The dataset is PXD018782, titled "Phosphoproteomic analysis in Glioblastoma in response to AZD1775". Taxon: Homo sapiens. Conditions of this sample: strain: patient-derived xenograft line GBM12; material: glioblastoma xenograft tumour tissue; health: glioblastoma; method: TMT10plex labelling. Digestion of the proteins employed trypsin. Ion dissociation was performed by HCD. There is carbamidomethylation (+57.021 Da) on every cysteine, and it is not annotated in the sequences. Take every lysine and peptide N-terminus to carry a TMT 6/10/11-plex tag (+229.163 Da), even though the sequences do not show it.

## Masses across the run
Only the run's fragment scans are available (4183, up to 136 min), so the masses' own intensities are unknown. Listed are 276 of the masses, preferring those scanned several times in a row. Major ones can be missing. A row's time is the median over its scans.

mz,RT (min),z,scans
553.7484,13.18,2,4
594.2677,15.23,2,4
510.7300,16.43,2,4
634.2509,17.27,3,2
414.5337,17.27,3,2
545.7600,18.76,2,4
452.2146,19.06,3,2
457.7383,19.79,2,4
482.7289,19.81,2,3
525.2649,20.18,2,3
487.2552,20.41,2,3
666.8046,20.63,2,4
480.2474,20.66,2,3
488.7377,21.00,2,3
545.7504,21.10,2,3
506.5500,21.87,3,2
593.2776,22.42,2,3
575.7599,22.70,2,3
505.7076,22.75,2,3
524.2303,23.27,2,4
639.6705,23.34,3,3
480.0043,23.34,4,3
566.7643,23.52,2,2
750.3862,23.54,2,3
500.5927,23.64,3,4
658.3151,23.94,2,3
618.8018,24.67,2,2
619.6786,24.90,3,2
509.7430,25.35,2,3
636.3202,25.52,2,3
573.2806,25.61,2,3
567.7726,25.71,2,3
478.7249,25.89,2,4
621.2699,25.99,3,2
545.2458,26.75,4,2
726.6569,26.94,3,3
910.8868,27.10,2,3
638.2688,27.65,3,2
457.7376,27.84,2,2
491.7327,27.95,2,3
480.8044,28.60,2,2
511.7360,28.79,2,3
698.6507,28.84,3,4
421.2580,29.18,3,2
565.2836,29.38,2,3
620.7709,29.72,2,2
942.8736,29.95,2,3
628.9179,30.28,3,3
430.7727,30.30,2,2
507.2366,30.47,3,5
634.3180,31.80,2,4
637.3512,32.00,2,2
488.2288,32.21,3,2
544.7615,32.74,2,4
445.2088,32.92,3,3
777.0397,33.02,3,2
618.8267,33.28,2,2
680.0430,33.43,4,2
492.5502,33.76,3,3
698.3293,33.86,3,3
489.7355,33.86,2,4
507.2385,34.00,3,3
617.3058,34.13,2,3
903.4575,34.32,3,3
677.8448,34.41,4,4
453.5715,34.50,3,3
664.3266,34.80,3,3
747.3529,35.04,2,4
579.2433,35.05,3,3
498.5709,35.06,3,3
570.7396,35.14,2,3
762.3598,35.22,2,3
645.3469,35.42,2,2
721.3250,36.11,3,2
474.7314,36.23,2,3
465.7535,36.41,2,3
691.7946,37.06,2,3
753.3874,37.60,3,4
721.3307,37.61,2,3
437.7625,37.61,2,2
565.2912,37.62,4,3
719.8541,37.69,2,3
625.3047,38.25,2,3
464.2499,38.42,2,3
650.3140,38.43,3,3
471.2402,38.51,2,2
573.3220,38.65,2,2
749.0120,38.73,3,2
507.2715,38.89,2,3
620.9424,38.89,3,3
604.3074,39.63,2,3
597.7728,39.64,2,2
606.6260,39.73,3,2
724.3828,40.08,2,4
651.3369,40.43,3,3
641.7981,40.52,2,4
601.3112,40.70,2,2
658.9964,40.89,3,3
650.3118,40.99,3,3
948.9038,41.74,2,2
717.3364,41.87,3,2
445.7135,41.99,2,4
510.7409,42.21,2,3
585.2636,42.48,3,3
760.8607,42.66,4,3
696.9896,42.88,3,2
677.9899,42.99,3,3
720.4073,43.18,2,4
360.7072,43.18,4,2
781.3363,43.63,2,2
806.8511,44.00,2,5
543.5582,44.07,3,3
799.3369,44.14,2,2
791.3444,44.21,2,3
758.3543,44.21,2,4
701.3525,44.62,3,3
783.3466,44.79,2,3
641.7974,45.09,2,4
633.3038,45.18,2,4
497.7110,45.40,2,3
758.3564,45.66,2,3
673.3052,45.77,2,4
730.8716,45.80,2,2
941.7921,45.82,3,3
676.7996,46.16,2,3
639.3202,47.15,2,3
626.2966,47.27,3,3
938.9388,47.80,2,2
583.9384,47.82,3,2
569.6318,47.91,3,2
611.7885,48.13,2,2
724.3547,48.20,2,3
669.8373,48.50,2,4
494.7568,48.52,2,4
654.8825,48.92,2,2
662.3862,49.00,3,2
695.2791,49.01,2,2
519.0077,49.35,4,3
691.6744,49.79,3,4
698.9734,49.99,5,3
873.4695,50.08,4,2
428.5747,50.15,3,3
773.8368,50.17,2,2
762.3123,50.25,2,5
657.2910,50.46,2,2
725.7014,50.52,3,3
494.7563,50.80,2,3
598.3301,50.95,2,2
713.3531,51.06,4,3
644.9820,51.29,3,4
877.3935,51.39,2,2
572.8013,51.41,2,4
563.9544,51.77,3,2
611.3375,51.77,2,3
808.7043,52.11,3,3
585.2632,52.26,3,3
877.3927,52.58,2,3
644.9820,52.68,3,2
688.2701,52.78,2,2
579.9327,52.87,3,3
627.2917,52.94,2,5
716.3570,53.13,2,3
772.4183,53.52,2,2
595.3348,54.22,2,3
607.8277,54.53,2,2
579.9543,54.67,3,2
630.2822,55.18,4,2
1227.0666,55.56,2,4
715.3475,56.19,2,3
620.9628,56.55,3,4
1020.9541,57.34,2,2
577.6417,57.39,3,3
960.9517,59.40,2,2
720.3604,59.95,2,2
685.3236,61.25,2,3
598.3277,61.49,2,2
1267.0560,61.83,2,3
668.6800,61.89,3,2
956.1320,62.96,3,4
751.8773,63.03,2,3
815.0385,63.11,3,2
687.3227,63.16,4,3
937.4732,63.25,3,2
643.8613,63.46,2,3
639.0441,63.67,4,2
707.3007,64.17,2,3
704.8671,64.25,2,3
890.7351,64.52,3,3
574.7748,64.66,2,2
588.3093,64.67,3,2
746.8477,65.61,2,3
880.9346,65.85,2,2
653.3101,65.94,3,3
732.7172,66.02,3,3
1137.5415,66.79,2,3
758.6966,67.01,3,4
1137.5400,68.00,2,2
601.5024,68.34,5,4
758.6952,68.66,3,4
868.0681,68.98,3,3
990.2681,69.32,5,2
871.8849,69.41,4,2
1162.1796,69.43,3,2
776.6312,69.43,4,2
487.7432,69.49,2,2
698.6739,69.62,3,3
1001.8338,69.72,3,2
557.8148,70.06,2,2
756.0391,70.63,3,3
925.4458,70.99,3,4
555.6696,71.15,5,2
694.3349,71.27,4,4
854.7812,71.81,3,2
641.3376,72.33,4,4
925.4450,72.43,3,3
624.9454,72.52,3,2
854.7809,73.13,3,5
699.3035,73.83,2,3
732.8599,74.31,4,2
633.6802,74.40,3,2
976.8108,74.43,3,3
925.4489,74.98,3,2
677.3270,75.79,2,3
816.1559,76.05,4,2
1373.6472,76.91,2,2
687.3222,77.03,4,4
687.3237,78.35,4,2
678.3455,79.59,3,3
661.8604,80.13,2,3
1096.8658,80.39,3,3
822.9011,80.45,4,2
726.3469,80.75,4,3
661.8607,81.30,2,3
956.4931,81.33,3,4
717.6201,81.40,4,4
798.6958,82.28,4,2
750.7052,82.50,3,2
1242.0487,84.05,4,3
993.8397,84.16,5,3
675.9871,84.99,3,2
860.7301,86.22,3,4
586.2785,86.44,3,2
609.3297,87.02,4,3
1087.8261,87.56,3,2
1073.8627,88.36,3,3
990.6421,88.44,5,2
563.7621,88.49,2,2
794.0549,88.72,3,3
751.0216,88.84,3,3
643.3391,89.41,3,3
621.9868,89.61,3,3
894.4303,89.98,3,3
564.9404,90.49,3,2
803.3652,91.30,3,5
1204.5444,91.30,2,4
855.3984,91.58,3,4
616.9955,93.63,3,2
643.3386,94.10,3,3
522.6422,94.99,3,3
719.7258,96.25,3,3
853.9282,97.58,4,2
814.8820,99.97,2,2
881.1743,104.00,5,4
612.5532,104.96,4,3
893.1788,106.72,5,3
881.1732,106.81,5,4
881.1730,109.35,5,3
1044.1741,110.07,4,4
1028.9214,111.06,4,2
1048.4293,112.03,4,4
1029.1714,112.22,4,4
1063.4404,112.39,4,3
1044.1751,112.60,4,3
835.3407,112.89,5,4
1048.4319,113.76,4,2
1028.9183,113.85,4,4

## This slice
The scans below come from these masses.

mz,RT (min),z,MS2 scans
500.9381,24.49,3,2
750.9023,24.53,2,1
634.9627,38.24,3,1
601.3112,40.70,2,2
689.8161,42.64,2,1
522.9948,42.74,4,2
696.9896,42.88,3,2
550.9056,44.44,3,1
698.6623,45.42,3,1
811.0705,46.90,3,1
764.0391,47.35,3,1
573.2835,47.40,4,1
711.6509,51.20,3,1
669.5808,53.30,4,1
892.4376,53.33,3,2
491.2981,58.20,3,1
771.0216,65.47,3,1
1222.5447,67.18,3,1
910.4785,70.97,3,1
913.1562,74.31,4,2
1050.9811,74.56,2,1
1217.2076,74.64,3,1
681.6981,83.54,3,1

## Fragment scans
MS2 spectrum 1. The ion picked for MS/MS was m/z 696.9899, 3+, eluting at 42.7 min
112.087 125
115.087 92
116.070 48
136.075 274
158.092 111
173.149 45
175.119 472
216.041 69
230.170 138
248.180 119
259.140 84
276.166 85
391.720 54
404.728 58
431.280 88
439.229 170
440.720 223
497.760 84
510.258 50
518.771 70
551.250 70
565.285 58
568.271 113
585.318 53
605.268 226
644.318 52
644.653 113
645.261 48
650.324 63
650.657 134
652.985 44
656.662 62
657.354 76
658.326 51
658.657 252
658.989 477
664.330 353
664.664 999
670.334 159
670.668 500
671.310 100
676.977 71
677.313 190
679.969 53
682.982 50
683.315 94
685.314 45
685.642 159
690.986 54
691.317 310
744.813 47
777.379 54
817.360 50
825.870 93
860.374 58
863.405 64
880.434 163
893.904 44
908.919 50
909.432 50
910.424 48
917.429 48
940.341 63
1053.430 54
What it could be:
1. SREYDRLY(ph)EEYTR [confident, 99%]
Fragment assignments: imm(R-NH3) at 112.087, imm(Y) at 136.075, y1-NH3+ at 158.092, y1+ at 175.119, imm(Y(ph)) at 216.041, tag ion at 230.170, y2-NH3+ at 259.140, y2+ at 276.166, y3+ at 439.229, b5++ at 440.720, b6-NH3++ at 510.258, b6++ at 518.771, y4-NH3+ at 551.250, y4+ at 568.271, b3-NH3+ at 585.318, y8++ at 605.268, prec-H3PO4+++ at 664.330, prec-H2O+++ at 690.986, prec-NH3+++ at 691.317, b10-NH3++ at 817.360, b10++ at 825.870, b5-NH3+ at 863.405, b5+ at 880.434, y6+ at 940.341, y7+ at 1053.430

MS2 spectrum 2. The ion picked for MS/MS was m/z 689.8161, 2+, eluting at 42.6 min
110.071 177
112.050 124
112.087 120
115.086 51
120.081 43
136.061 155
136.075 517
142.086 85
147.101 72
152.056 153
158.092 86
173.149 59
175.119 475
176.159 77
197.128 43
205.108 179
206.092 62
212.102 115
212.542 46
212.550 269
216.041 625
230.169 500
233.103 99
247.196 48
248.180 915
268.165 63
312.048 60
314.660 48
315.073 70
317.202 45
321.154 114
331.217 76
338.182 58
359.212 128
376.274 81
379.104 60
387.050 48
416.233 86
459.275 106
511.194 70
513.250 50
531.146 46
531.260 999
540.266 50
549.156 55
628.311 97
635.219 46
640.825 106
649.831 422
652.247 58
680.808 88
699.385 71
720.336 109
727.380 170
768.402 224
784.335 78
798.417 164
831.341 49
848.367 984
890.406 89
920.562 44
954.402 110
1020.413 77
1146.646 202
What it could be:
1. EGDPVAY(ph)YR [confident, 98%]
Fragment assignments: imm(R-NH3) at 112.087, imm(Y) at 136.075, y1-NH3+ at 158.092, y1+ at 175.119, internal PV at 197.128, imm(Y(ph)) at 216.041, tag ion at 230.169, internal PVA at 268.165, internal AY(ph) at 315.073, y2-NH3+ at 321.154, a1+ at 331.217, y2+ at 338.182, b1+ at 359.212, b2+ at 416.233, internal PVAY(ph) at 511.194, b3-H2O+ at 513.250, b3+ at 531.260, b4+ at 628.311, y4-NH3+ at 635.219, prec-H3PO4++ at 640.825, y4+ at 652.247, prec-H2O++ at 680.808, a5+ at 699.385, b5+ at 727.380, b6+ at 798.417, y6-NH3+ at 831.341, y6+ at 848.367, y8+ at 1020.413

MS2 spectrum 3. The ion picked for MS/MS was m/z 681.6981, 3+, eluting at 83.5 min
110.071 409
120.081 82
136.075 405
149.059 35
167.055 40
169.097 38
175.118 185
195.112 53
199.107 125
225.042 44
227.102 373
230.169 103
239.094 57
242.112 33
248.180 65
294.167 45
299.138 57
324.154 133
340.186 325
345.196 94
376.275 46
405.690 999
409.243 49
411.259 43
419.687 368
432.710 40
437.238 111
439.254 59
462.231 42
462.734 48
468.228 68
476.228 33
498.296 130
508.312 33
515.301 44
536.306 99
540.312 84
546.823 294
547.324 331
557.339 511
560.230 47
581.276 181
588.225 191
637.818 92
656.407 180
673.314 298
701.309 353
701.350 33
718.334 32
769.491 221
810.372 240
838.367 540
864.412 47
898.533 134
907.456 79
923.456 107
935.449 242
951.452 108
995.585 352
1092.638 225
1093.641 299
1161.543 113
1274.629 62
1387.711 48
What it could be:
1. DY(ph)LHLPPEIVPATLR [confident, 99%]
Fragment assignments: imm(H) at 110.071, imm(Y) at 136.075, internal PA at 169.097, y1+ at 175.118, internal PP at 195.112, internal PE-CO at 199.107, internal PE at 227.102, tag ion at 230.169, internal PPE at 324.154, internal PEI at 340.186, b1+ at 345.196, b4++ at 419.687, internal LPPE at 437.238, internal PEIV at 439.254, b5++ at 476.228, y9++ at 498.296, internal PPEIV at 536.306, y5-NH3+ at 540.312, y10++ at 546.823, y10++ 13C at 547.324, y5+ at 557.339, a2+ at 560.230, b2+ at 588.225, y6+ at 656.407, a3+ at 673.314, b3+ at 701.309, y7+ at 769.491, a4+ at 810.372, b4+ at 838.367, y8+ at 898.533, a5+ at 923.456, b5+ at 951.452, y9+ at 995.585, y10+ at 1092.638, y10+ 13C at 1093.641

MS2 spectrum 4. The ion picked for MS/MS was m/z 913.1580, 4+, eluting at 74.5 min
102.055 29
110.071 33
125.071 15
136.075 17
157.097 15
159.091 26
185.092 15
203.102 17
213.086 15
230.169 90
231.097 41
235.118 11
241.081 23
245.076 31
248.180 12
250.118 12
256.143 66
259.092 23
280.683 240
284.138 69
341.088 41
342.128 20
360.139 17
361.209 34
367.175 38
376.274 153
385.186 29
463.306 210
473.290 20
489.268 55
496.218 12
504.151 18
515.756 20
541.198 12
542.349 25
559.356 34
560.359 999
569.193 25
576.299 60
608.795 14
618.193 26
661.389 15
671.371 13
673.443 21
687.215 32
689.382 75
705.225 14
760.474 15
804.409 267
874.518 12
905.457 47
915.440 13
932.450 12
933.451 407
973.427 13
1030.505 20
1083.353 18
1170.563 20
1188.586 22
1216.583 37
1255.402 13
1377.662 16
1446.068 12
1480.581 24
What it could be:
1. MQSLDEPWTEEEGDGSDHPYY(ph)NSIPSK [possible, 50%]
2. MQSLDEPWTEEEGDGSDHPY(ph)YNSIPSK [possible, 50%]
Same sequence; the site is what is uncertain.
Fragment assignments (best match): imm(E) at 102.055, imm(H) at 110.071, imm(Y) at 136.075, internal PS-CO at 157.097, imm(W) at 159.091, internal PS at 185.092, internal TE-CO at 203.102, internal TE-H2O at 213.086, tag ion at 230.169, internal TE at 231.097, internal HP at 235.118, internal EE-H2O at 241.081, internal DE at 245.076, internal PW-CO at 256.143, internal EE at 259.092, y3++ at 280.683, internal PW at 284.138, internal DEP at 342.128, internal TEE at 360.139, b1+ at 361.209, internal PWT-H2O at 367.175, y1+ at 376.274, internal PWT at 385.186, y2+ at 463.306, b2+ at 489.268, internal PYY(ph) at 504.151, y3-H2O+ at 542.349, y3+ at 560.359, b3+ at 576.299, internal PYY(ph)N at 618.193, a4+ at 661.389, b4-H2O+ at 671.371, y4+ at 673.443, b4+ at 689.382, internal PYY(ph)NS at 705.225, y5+ at 760.474, b5+ at 804.409, y6+ at 874.518, a6+ at 905.457, b6-H2O+ at 915.440, b6+ at 933.451, y15++ at 973.427, b7+ at 1030.505, a8+ at 1188.586, b8+ at 1216.583, y9+ at 1377.662, b23-NH3++ at 1480.581

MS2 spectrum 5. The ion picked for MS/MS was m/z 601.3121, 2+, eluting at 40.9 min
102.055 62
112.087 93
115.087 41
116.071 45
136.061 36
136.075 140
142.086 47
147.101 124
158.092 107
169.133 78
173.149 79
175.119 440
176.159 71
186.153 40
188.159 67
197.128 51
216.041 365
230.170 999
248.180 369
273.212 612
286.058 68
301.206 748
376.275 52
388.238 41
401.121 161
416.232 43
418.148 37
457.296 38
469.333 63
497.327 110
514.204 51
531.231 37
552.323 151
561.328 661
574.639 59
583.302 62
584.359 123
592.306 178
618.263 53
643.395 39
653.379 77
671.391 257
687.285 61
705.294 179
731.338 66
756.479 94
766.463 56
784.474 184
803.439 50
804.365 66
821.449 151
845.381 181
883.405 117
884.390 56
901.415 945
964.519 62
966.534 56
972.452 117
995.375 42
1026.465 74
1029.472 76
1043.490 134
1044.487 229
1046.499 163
What it could be:
1. APVSSLY(ph)R [confident, 99%]
Fragment assignments: imm(R-NH3) at 112.087, imm(Y) at 136.075, y1-NH3+ at 158.092, internal PV-CO at 169.133, y1+ at 175.119, internal PV at 197.128, imm(Y(ph)) at 216.041, tag ion at 230.170, a1+ at 273.212, b1+ at 301.206, y2-NH3+ at 401.121, y2+ at 418.148, a3+ at 469.333, b3+ at 497.327, y3-NH3+ at 514.204, y3+ at 531.231, prec-H3PO4++ at 552.323, b4+ at 584.359, prec-H2O++ at 592.306, y4+ at 618.263, a5+ at 643.395, b5-H2O+ at 653.379, b5+ at 671.391, y5-H2O+ at 687.285, y5+ at 705.294, a6+ at 756.479, b6-H2O+ at 766.463, b6+ at 784.474, y6+ at 804.365, y7-H2O+ at 883.405, y7-NH3+ at 884.390, y7+ at 901.415

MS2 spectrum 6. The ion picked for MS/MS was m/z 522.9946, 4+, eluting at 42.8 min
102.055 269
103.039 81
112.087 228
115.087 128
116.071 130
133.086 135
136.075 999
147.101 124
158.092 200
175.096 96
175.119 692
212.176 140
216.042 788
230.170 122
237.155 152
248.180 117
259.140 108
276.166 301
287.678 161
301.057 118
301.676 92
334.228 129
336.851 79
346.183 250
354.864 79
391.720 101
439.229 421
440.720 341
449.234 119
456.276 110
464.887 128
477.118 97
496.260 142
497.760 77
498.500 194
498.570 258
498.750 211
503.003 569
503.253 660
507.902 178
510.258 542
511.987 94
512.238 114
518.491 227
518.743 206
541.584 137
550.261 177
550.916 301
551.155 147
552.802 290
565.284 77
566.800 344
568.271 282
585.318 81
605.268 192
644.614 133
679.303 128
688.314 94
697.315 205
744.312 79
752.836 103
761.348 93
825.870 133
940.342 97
The same neutral mass as scan 1, in a different charge state and at about the same time. Recurring here: scan 1's b5++, b10++, y1+, y2+, y3+, y4+, y6+ and y8++.
What it could be:
1. SREYDRLY(ph)EEYTR [probable, 95%]
Fragment assignments: imm(E) at 102.055, imm(R-NH3) at 112.087, imm(Y) at 136.075, y1-NH3+ at 158.092, y1+ at 175.119, imm(Y(ph)) at 216.042, tag ion at 230.170, b2++ at 237.155, y2-NH3+ at 259.140, y2+ at 276.166, b3++ at 301.676, b6+++ at 346.183, y3+ at 439.229, b5++ at 440.720, b2-NH3+ at 456.276, b8+++ at 464.887, prec-H3PO4++++ at 498.500, prec-H3PO4++++ 13C at 498.750, b9+++ at 507.902, b6-NH3++ at 510.258, prec-H2O++++ at 518.491, prec-NH3++++ at 518.743, y4-H2O+ at 550.261, b10+++ at 550.916, b7-NH3++ at 566.800, y4+ at 568.271, b3-NH3+ at 585.318, y8++ at 605.268, y5-H2O+ at 679.303, b8-NH3++ at 688.314, y5+ at 697.315, y10++ at 744.312, b9-NH3++ at 752.836, b9++ at 761.348, b10++ at 825.870, y6+ at 940.342

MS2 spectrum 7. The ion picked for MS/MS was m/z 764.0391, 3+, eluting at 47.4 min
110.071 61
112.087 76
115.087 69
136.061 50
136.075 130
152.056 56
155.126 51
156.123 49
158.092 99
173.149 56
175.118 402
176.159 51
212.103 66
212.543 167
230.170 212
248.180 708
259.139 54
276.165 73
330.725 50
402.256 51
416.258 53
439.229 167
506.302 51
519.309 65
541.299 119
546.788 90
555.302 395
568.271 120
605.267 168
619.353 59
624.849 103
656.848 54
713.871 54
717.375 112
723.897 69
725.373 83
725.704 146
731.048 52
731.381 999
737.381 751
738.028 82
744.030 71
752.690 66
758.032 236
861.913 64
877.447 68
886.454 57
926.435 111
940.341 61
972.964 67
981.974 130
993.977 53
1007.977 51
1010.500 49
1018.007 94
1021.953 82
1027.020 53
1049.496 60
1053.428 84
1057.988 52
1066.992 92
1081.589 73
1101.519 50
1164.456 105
What it could be:
1. SKEYDRLY(ph)EEYTR [confident, 99%]
Fragment assignments: imm(R-NH3) at 112.087, imm(Y) at 136.075, y1-NH3+ at 158.092, y1+ at 175.118, tag ion at 230.170, y2-NH3+ at 259.139, y2+ at 276.165, b3++ at 402.256, y3+ at 439.229, b5++ at 541.299, y4+ at 568.271, y8++ at 605.267, b6++ at 619.353, prec-H3PO4+++ at 731.381, prec-H2O+++ at 758.032, y6+ at 940.341, b11++ at 1007.977, b12-H2O++ at 1049.496, y7+ at 1053.428, b5+ at 1081.589

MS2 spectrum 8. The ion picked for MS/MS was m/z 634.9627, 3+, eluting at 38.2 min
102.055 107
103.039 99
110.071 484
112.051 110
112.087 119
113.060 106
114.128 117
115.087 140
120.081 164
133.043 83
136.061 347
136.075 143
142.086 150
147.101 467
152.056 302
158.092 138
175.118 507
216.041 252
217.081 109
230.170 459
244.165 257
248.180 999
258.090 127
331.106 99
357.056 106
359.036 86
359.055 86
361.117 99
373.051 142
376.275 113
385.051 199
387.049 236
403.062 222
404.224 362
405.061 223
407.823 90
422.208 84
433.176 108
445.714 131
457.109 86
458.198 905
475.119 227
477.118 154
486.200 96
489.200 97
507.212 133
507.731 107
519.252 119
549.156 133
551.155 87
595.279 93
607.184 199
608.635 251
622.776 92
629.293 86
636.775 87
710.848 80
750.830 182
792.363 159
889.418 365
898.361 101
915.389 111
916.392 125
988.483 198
What it could be:
1. NRY(ph)GDVPCLDQTR [confident, 99%]
Fragment assignments: imm(R-NH3) at 112.087, imm(C(cam)) at 133.043, imm(Y) at 136.075, y1-NH3+ at 158.092, y1+ at 175.118, imm(Y(ph)) at 216.041, tag ion at 230.170, y3+ at 404.224, b5++ at 458.198, internal PCLD at 486.200, b6++ at 507.731, y4+ at 519.252, y6+ at 792.363, y7+ at 889.418, b5-NH3+ at 898.361, b5+ at 915.389, b5+ 13C at 916.392, y8+ at 988.483

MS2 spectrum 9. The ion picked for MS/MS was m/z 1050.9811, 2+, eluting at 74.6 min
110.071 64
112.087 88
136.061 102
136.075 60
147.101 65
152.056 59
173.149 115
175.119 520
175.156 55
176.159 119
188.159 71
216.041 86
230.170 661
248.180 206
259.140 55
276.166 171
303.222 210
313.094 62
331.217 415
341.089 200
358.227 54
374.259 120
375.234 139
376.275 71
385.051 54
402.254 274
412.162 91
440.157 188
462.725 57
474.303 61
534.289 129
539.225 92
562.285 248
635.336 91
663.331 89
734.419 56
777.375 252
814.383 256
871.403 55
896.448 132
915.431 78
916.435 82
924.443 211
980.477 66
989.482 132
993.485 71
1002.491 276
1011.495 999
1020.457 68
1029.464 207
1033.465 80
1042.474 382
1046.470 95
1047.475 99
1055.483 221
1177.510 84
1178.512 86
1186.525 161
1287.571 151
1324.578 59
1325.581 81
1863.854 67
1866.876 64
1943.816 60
What it could be:
1. TACTNFMMTPY(ph)VVTR [confident, 99%]
Fragment assignments: imm(R-NH3) at 112.087, imm(Y) at 136.075, y1+ at 175.119, imm(Y(ph)) at 216.041, tag ion at 230.170, y2-NH3+ at 259.140, y2+ at 276.166, a1+ at 303.222, internal PY(ph)-CO at 313.094, b1+ at 331.217, internal PY(ph) at 341.089, a2+ at 374.259, y3+ at 375.234, b2+ at 402.254, internal PY(ph)V at 440.157, y4+ at 474.303, a3+ at 534.289, internal PY(ph)VV at 539.225, b3+ at 562.285, a4+ at 635.336, b4+ at 663.331, b5+ at 777.375, y6+ at 814.383, a6+ at 896.448, y7+ at 915.431, y7+ 13C at 916.435, b6+ at 924.443, y8+ at 1046.470, y8+ 13C at 1047.475, b7+ at 1055.483, y9+ at 1177.510, y9+ 13C at 1178.512, b8+ at 1186.525, b9+ at 1287.571, y10+ at 1324.578, y10+ 13C at 1325.581

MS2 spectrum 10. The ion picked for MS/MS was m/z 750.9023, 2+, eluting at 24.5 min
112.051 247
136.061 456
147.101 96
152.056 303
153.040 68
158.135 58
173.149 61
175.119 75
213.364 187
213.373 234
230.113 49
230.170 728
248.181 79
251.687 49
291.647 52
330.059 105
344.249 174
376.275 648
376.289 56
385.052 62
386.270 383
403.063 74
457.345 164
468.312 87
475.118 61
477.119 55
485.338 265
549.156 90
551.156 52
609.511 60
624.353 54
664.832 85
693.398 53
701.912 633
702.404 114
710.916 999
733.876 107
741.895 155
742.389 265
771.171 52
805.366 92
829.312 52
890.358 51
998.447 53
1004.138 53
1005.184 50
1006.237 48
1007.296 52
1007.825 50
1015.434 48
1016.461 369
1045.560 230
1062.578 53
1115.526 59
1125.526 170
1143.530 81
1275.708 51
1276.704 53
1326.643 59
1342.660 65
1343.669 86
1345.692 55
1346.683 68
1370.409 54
What it could be:
1. RVPNAY(ph)DK [probable, 95%]
Fragment assignments: tag ion at 230.170, y1+ at 376.275, b1+ at 386.270, a2+ at 457.345, b2-NH3+ at 468.312, b2+ at 485.338, prec-H3PO4++ at 701.912, prec-H2O++ at 741.895, prec-NH3++ at 742.389, y4+ at 805.366, y6-H2O+ at 998.447, y6+ at 1016.461, y7+ at 1115.526, b7+ at 1125.526

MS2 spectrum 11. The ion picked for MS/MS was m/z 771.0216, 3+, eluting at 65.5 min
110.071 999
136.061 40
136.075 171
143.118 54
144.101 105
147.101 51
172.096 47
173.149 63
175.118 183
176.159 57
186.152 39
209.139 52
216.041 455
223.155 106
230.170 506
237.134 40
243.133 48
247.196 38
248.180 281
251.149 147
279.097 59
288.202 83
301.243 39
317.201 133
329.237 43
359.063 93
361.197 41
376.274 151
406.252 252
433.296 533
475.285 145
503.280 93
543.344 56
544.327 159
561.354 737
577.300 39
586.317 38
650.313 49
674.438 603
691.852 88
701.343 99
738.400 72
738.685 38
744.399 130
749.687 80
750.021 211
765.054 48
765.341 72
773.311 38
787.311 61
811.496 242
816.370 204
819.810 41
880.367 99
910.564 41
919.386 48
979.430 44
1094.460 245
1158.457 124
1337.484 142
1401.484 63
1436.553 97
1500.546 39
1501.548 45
What it could be:
1. SWM(ox)DDYDY(ph)VHLQGK [confident, 98%]
Fragment assignments: imm(H) at 110.071, imm(Y) at 136.075, internal VH-CO at 209.139, imm(Y(ph)) at 216.041, internal HL-CO at 223.155, tag ion at 230.170, internal VH at 237.134, internal HL at 251.149, internal DY at 279.097, b1+ at 317.201, internal DY(ph) at 359.063, y1+ at 376.274, y5++ at 406.252, y2+ at 433.296, a2+ at 475.285, b2+ at 503.280, y3-H2O+ at 543.344, y3-NH3+ at 544.327, y3+ at 561.354, y7++ at 577.300, b3-CH4SO+ at 586.317, b3+ at 650.313, y4+ at 674.438, b4-CH4SO+ at 701.343, prec-CH4SO+++ at 749.687, prec-CH4SO+++ 13C at 750.021, b4+ at 765.341, y5+ at 811.496, b5-CH4SO+ at 816.370, b5+ at 880.367, y6+ at 910.564, b6-CH4SO+ at 979.430, b7-CH4SO+ at 1094.460, b7+ at 1158.457, b8-CH4SO+ at 1337.484, b8+ at 1401.484, b9-CH4SO+ at 1436.553, b9+ at 1500.546, b9+ 13C at 1501.548

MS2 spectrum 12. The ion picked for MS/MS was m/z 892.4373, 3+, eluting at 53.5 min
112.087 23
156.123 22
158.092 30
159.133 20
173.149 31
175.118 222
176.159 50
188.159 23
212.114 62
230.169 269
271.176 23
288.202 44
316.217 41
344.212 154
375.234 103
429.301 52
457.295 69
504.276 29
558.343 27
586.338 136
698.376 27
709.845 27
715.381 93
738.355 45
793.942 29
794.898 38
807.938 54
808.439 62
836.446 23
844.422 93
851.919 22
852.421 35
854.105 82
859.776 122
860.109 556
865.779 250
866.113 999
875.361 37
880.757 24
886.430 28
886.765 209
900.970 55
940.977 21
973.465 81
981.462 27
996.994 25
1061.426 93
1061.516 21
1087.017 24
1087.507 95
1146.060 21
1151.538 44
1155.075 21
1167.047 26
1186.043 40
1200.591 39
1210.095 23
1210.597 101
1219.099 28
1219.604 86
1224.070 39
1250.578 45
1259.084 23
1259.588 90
What it could be:
1. NLEEEENLGKGEY(ph)QESLR [confident, 99%]
Fragment assignments: imm(R-NH3) at 112.087, y1-NH3+ at 158.092, y1+ at 175.118, tag ion at 230.169, y2-NH3+ at 271.176, y2+ at 288.202, a1+ at 316.217, b1+ at 344.212, y3+ at 375.234, a2+ at 429.301, b2+ at 457.295, y4+ at 504.276, a3+ at 558.343, b3+ at 586.338, y9++ at 709.845, b4+ at 715.381, y10++ at 738.355, y11++ at 794.898, b10++ at 807.938, b10++ 13C at 808.439, b11++ at 836.446, b5+ at 844.422, y12++ at 851.919, y12++ 13C at 852.421, prec-H3PO4+++ at 859.776, y6+ at 875.361, prec-H2O+++ at 886.430, prec-NH3+++ at 886.765, b12++ at 900.970, b6+ at 973.465, y8+ at 1061.426, b7+ at 1087.507, b16-NH3++ at 1186.043, b8+ at 1200.591

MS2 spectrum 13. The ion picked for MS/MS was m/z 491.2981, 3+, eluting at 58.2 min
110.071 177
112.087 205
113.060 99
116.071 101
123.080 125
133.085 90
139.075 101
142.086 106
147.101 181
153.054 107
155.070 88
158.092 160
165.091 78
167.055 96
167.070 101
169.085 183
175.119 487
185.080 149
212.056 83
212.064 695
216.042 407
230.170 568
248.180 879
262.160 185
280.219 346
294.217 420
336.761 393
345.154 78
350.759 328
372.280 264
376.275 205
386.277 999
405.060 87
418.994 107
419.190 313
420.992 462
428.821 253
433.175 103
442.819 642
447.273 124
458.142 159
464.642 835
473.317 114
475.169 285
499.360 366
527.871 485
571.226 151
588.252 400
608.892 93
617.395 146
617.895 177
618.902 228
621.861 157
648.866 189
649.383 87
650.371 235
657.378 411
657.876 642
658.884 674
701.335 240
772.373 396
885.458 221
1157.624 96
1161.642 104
What it could be:
1. KIAILGY(ph)R [confident, 99%]
Fragment assignments: imm(R-NH3) at 112.087, y1-NH3+ at 158.092, y1+ at 175.119, imm(Y(ph)) at 216.042, tag ion at 230.170, b1++ at 294.217, b2++ at 350.759, b3++ at 386.277, b4++ at 442.819, y3-NH3+ at 458.142, y3+ at 475.169, b5++ at 499.360, b6++ at 527.871, y4-NH3+ at 571.226, y4+ at 588.252, b7++ at 649.383, y5+ at 701.335, y6+ at 772.373, y7+ at 885.458

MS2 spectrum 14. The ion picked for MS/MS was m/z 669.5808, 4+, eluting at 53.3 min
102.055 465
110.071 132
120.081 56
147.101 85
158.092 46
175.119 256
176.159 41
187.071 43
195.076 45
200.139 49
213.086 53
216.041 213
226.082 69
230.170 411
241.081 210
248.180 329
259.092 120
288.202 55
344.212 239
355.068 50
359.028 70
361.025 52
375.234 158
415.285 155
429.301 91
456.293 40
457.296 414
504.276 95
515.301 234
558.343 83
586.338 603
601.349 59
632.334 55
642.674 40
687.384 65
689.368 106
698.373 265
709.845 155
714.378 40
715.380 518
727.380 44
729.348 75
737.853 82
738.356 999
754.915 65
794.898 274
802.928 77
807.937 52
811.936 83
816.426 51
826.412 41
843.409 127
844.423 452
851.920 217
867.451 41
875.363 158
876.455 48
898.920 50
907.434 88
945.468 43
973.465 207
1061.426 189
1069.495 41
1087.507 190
The same neutral mass as scan 12, at another charge and at about the same time. The peaks in common include scan 12's y3+, y4+, y6+, y8+, y9++, y10++, y11++ and y12++.
What it could be:
1. NLEEEENLGKGEY(ph)QESLR [confident, 99%]
Fragment assignments: imm(E) at 102.055, y1-NH3+ at 158.092, y1+ at 175.119, internal GE at 187.071, imm(Y(ph)) at 216.041, tag ion at 230.170, internal EE-H2O at 241.081, internal EE at 259.092, y2+ at 288.202, b1+ at 344.212, y3+ at 375.234, internal GK at 415.285, a2+ at 429.301, b2+ at 457.296, y4+ at 504.276, a3+ at 558.343, b3+ at 586.338, internal GKGE at 601.349, y5+ at 632.334, a4+ at 687.384, y9++ at 709.845, b4+ at 715.380, y10-H2O++ at 729.348, y10++ at 738.356, y11++ at 794.898, b10++ at 807.937, a5+ at 816.426, b5-H2O+ at 826.412, y12-NH3++ at 843.409, b5+ at 844.423, y12++ at 851.920, y6+ at 875.363, y13-H2O++ at 907.434, a6+ at 945.468, b6+ at 973.465, y8+ at 1061.426, b7-H2O+ at 1069.495, b7+ at 1087.507

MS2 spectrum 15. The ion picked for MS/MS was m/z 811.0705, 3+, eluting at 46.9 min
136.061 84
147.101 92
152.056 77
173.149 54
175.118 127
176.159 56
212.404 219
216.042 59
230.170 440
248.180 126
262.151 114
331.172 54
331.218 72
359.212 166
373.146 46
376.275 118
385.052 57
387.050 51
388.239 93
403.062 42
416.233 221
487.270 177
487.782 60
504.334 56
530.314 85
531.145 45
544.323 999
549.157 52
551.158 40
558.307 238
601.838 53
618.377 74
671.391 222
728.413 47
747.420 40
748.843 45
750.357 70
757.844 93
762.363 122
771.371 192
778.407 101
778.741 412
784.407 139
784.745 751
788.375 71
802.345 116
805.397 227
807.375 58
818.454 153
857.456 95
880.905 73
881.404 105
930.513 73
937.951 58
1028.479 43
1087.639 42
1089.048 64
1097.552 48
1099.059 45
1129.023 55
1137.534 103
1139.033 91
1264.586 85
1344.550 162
What it could be:
1. EQAIGEY(ph)EDLRAENQK [confident, 99%]
Fragment assignments: imm(Y(ph)) at 216.042, tag ion at 230.170, a1+ at 331.218, b1+ at 359.212, y1+ at 376.275, b2+ at 487.270, y6++ at 487.782, y2+ at 504.334, a3+ at 530.314, y7++ at 544.323, b3+ at 558.307, y8++ at 601.838, y3+ at 618.377, b4+ at 671.391, b5+ at 728.413, y4+ at 747.420, prec-H3PO4+++ at 778.407, prec-NH3+++ at 805.397, b11++ at 807.375, y5+ at 818.454, b6+ at 857.456, y12++ at 880.905, y12++ 13C at 881.404, y7+ at 1087.639, b9+ at 1344.550

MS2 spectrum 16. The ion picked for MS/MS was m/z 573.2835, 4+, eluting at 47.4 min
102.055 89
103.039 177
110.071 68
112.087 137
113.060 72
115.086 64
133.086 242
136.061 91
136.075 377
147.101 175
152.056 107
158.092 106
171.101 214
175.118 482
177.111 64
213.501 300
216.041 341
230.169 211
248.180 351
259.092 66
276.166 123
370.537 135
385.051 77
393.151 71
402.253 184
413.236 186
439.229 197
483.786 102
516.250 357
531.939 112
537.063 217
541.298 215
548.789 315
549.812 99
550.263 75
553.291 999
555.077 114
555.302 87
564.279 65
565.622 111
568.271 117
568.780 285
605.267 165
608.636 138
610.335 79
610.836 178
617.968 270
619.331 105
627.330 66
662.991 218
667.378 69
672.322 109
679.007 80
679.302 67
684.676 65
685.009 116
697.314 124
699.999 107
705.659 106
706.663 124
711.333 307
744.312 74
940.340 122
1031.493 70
The same neutral mass as scan 7, in a different charge state and at about the same time. The peaks in common include that scan's b3++, b5++, y1+, y2+, y3+, y4+, y6+ and y8++.
What it could be:
1. SKEYDRLY(ph)EEYTR [confident, 99%]
Fragment assignments: imm(E) at 102.055, imm(R-NH3) at 112.087, imm(Y) at 136.075, y1-NH3+ at 158.092, y1+ at 175.118, imm(Y(ph)) at 216.041, tag ion at 230.169, y2+ at 276.166, b3++ at 402.253, b6+++ at 413.236, y3+ at 439.229, b4++ at 483.786, b8+++ at 531.939, b5++ at 541.298, prec-H3PO4++++ at 548.789, y4-H2O+ at 550.263, y4+ at 568.271, prec-H2O++++ at 568.780, y8++ at 605.267, b6-NH3++ at 610.836, b10+++ at 617.968, b7-NH3++ at 667.378, b11+++ at 672.322, y5-H2O+ at 679.302, y5+ at 697.314, y10++ at 744.312, y6+ at 940.340

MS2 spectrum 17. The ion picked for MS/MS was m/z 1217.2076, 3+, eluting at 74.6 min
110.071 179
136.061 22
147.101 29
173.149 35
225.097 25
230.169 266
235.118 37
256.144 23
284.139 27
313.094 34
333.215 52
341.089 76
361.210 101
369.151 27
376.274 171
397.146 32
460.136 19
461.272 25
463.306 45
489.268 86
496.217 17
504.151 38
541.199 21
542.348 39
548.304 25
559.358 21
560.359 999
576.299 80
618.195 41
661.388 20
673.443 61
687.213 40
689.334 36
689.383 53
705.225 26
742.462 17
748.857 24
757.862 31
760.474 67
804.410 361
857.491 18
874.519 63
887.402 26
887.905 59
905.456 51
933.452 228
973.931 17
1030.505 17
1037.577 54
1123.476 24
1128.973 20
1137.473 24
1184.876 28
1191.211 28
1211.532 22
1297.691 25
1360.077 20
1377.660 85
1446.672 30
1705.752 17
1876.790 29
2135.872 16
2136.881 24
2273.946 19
What it could be:
1. MQSLDEPWTEEEGDGSDHPY(ph)YNSIPSK [confident, 98%]
Fragment assignments: imm(H) at 110.071, tag ion at 230.169, internal HP at 235.118, internal PW-CO at 256.144, internal PW at 284.139, internal PY(ph)-CO at 313.094, a1+ at 333.215, internal PY(ph) at 341.089, b1+ at 361.210, y1+ at 376.274, internal GSDH at 397.146, a2+ at 461.272, y2+ at 463.306, b2+ at 489.268, internal PY(ph)Y at 504.151, y3-H2O+ at 542.348, a3+ at 548.304, y3+ at 560.359, b3+ at 576.299, internal PY(ph)YN at 618.195, a4+ at 661.388, y4+ at 673.443, y9++ at 689.334, b4+ at 689.383, internal PY(ph)YNS at 705.225, y5-H2O+ at 742.462, y10-H2O++ at 748.857, y10++ at 757.862, y5+ at 760.474, b5+ at 804.410, y6-NH3+ at 857.491, y6+ at 874.519, y13++ at 887.402, a6+ at 905.456, b6+ at 933.452, b7+ at 1030.505, y7+ at 1037.577, prec-NH3+++ at 1211.532, y9+ at 1377.660, b10+ at 1446.672, b14+ at 1876.790, b17+ at 2135.872, b17+ 13C at 2136.881

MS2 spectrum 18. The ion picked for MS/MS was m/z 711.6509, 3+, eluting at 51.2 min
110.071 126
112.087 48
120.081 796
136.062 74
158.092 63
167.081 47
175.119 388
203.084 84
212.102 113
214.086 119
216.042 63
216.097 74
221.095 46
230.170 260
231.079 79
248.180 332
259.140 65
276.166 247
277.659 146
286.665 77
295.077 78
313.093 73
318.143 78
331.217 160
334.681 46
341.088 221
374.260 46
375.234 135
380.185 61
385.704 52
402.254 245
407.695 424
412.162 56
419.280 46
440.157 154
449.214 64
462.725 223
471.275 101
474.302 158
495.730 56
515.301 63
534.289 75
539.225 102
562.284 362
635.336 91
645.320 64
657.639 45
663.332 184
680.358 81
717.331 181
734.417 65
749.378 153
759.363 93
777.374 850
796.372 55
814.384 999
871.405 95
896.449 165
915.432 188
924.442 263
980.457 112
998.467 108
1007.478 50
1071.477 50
Relative to scan 9, the neutral mass is about 31.98 Da heavier. Shared peaks include that scan's b5+, b6+, y1+, y2+, y3+, y4+, y6+ and y7+.
What it could be:
1. TACTNFM(ox)M(ox)TPY(ph)VVTR [confident, 99%]
Fragment assignments: imm(R-NH3) at 112.087, imm(F) at 120.081, y1-NH3+ at 158.092, y1+ at 175.119, imm(Y(ph)) at 216.042, internal TN at 216.097, tag ion at 230.170, y2-NH3+ at 259.140, y2+ at 276.166, internal M(ox)M(ox) at 295.077, internal PY(ph)-CO at 313.093, b1+ at 331.217, internal PY(ph) at 341.088, a2+ at 374.260, y3+ at 375.234, b2+ at 402.254, y6++ at 407.695, internal PY(ph)V at 440.157, y7-H2O++ at 449.214, y4+ at 474.302, a3+ at 534.289, internal PY(ph)VV at 539.225, b3+ at 562.284, a4+ at 635.336, b4-H2O+ at 645.320, b4+ at 663.332, y5+ at 717.331, a5+ at 749.378, b5-H2O+ at 759.363, b5+ at 777.374, y6-H2O+ at 796.372, y6+ at 814.384, a6+ at 896.449, y7+ at 915.432, b6+ at 924.442, y8-CH4SO+ at 998.467, b7-CH4SO+ at 1007.478, b7+ at 1071.477

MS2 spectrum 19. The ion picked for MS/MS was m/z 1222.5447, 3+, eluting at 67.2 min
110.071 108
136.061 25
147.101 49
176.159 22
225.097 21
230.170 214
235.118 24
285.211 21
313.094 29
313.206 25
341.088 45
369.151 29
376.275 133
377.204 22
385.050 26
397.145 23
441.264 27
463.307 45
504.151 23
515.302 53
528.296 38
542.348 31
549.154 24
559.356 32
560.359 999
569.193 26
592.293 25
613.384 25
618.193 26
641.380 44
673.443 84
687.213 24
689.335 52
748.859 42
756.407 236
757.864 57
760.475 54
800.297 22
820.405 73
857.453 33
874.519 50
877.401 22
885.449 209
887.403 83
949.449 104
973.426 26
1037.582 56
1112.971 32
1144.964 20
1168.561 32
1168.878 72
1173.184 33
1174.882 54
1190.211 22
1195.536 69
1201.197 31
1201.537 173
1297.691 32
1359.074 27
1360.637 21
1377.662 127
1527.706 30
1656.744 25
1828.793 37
Against scan 17, the neutral mass is about 16.01 Da heavier. The peaks in common include scan 17's y4+, y5+, y6+, y7+, y9+, y9++, y10++ and y13++. Moved by the same mass: that scan's b5+ to 820.405, b6+ to 949.449.
What it could be:
1. M(ox)QSLDEPWTEEEGDGSDHPY(ph)YNSIPSK [probable, 85%]
Fragment assignments: imm(H) at 110.071, tag ion at 230.170, internal HP at 235.118, internal PY(ph)-CO at 313.094, internal PY(ph) at 341.088, y1+ at 376.275, b1+ at 377.204, internal GSDH at 397.145, b2-CH4SO+ at 441.264, y2+ at 463.307, internal PY(ph)Y at 504.151, b3-CH4SO+ at 528.296, y3-H2O+ at 542.348, y3+ at 560.359, b3+ at 592.293, internal PY(ph)YN at 618.193, b4-CH4SO+ at 641.380, y4+ at 673.443, y9++ at 689.335, y10-H2O++ at 748.859, b5-CH4SO+ at 756.407, y10++ at 757.864, y5+ at 760.475, b5+ at 820.405, y6+ at 874.519, b6-CH4SO+ at 885.449, y13++ at 887.403, b6+ at 949.449, y15++ at 973.426, y7+ at 1037.582, b18++ at 1144.964, prec-CH4SO+++ at 1201.197, y21++ at 1359.074, y9-NH3+ at 1360.637, y9+ at 1377.662, b11-CH4SO+ at 1527.706, b12-CH4SO+ at 1656.744, b14-CH4SO+ at 1828.793

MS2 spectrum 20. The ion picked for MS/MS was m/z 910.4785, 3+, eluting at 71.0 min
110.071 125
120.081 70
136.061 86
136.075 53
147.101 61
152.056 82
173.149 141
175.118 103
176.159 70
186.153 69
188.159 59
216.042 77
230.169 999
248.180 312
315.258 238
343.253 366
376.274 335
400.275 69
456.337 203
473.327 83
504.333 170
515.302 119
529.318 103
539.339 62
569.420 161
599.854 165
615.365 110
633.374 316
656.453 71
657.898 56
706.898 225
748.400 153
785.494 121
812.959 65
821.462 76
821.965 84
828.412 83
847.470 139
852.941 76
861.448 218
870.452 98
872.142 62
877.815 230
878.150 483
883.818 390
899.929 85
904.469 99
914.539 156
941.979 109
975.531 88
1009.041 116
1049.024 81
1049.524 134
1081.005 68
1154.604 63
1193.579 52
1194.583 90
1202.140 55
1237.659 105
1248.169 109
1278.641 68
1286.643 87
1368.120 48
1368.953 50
What it could be:
1. LLLSEEQRVDY(ph)VQVDEQK [confident, 99%]
Fragment assignments: imm(Y) at 136.075, imm(Y(ph)) at 216.042, tag ion at 230.169, a1+ at 315.258, b1+ at 343.253, y1+ at 376.274, b2+ at 456.337, y2+ at 504.333, b3+ at 569.420, b8++ at 599.854, y3-H2O+ at 615.365, y3+ at 633.374, b4+ at 656.453, b10++ at 706.898, y4+ at 748.400, b5+ at 785.494, b11++ at 828.412, y5+ at 847.470, prec-H3PO4+++ at 877.815, prec-H3PO4+++ 13C at 878.150, y12-NH3++ at 899.929, prec-H2O+++ at 904.469, b6+ at 914.539, b13++ at 941.979, y6+ at 975.531, b15++ at 1049.024, b15++ 13C at 1049.524, y15++ at 1081.005

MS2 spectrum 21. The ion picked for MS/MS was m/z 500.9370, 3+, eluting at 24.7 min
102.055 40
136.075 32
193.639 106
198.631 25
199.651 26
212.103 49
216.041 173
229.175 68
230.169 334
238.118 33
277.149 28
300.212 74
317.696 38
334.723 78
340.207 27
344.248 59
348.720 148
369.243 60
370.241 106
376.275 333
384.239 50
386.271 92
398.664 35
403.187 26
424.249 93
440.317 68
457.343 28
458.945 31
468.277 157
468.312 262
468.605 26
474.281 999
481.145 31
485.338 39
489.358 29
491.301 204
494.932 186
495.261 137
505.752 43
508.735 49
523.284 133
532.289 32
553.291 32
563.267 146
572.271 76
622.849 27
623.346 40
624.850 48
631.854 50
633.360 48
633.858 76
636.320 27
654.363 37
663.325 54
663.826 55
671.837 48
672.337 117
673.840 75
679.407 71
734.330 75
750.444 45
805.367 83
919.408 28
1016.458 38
Same neutral mass as scan 10, in a different charge state and at about the same time. Shared peaks include scan 10's b1+, b2+, y1+, y4+ and y6+.
What it could be:
1. RVPNAY(ph)DK [confident, 99%]
Fragment assignments: imm(Y) at 136.075, b1++ at 193.639, internal PN at 212.103, imm(Y(ph)) at 216.041, tag ion at 230.169, b4-NH3++ at 340.207, b4++ at 348.720, y1+ at 376.275, b5++ at 384.239, b1+ at 386.271, y4++ at 403.187, a2+ at 457.343, prec-H3PO4+++ at 468.277, b2-NH3+ at 468.312, b2+ at 485.338, y2+ at 491.301, prec-H2O+++ at 494.932, prec-NH3+++ at 495.261, b6++ at 505.752, y6++ at 508.735, b7++ at 563.267, b4-NH3+ at 679.407, y3+ at 734.330, b5-NH3+ at 750.444, y4+ at 805.367, y5+ at 919.408, y6+ at 1016.458

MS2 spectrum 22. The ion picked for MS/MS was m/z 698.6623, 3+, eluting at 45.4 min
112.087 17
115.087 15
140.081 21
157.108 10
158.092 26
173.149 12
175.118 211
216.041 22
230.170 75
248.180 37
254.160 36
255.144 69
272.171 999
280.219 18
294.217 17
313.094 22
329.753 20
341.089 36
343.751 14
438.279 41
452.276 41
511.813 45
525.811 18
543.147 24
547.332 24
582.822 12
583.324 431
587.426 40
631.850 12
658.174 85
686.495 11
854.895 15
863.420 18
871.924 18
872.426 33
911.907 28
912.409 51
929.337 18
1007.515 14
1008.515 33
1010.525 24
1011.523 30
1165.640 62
What it could be:
1. KVGCFDPY(ph)SDDPR [confident, 98%]
Fragment assignments: imm(R-NH3) at 112.087, y1-H2O+ at 157.108, y1-NH3+ at 158.092, y1+ at 175.118, imm(Y(ph)) at 216.041, tag ion at 230.170, y2-H2O+ at 254.160, y2-NH3+ at 255.144, y2+ at 272.171, b1++ at 294.217, internal PY(ph)-CO at 313.094, internal PY(ph) at 341.089, b2++ at 343.751, b4++ at 452.276, b5++ at 525.811, internal DPY(ph)S at 543.147, b6++ at 583.324, b1+ at 587.426, b7++ at 631.850, internal PY(ph)SDD at 658.174, b2+ at 686.495, b11++ at 911.907, b11++ 13C at 912.409, y7+ at 929.337, b6+ at 1165.640

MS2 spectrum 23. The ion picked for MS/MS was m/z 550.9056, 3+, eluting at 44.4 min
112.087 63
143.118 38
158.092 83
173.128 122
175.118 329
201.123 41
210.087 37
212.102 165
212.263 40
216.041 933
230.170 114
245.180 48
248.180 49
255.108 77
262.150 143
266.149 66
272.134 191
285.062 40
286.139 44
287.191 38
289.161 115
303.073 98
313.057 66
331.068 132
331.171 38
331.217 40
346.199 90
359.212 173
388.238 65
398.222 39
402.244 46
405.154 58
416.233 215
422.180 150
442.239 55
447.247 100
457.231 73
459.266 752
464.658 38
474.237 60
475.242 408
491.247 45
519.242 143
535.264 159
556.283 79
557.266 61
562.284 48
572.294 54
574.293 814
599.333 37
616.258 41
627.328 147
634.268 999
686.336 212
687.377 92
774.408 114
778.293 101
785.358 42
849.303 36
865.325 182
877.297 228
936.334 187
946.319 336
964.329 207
What it could be:
1. ECDY(ph)SIDGINR [confident, 99%]
Fragment assignments: imm(R-NH3) at 112.087, y1-NH3+ at 158.092, internal SI-CO at 173.128, y1+ at 175.118, internal SI at 201.123, imm(Y(ph)) at 216.041, tag ion at 230.170, y2-NH3+ at 272.134, internal IDG at 286.139, y2+ at 289.161, internal Y(ph)S-CO at 303.073, internal Y(ph)S-H2O at 313.057, internal Y(ph)S at 331.068, a1+ at 331.217, b1+ at 359.212, y3+ at 402.244, y4-NH3+ at 442.239, y4+ at 459.266, a2+ at 491.247, b2+ at 519.242, y5-H2O+ at 556.283, y5-NH3+ at 557.266, y5+ at 574.293, b3-H2O+ at 616.258, b3+ at 634.268, y6+ at 687.377, y7+ at 774.408, a4+ at 849.303, b4+ at 877.297, a5+ at 936.334, b5-H2O+ at 946.319, b5+ at 964.329

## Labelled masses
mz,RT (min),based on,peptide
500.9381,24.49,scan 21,RVPNAY(ph)DK
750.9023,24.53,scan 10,RVPNAY(ph)DK
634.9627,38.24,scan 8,NRY(ph)GDVPCLDQTR
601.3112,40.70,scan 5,APVSSLY(ph)R
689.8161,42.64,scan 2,EGDPVAY(ph)YR
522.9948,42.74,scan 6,SREYDRLY(ph)EEYTR
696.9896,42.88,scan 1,SREYDRLY(ph)EEYTR
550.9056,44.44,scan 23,ECDY(ph)SIDGINR
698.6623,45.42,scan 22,KVGCFDPY(ph)SDDPR
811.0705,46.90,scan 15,EQAIGEY(ph)EDLRAENQK
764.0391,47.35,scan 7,SKEYDRLY(ph)EEYTR
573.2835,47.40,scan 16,SKEYDRLY(ph)EEYTR
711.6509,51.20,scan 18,TACTNFM(ox)M(ox)TPY(ph)VVTR
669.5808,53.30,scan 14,NLEEEENLGKGEY(ph)QESLR
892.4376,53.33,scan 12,NLEEEENLGKGEY(ph)QESLR
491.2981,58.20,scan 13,KIAILGY(ph)R
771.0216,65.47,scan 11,SWM(ox)DDYDY(ph)VHLQGK
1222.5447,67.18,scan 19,M(ox)QSLDEPWTEEEGDGSDHPY(ph)YNSIPSK
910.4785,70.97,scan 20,LLLSEEQRVDY(ph)VQVDEQK
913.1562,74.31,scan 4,MQSLDEPWTEEEGDGSDHPYY(ph)NSIPSK (site uncertain)
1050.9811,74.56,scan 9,TACTNFMMTPY(ph)VVTR
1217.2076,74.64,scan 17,MQSLDEPWTEEEGDGSDHPY(ph)YNSIPSK
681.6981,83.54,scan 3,DY(ph)LHLPPEIVPATLR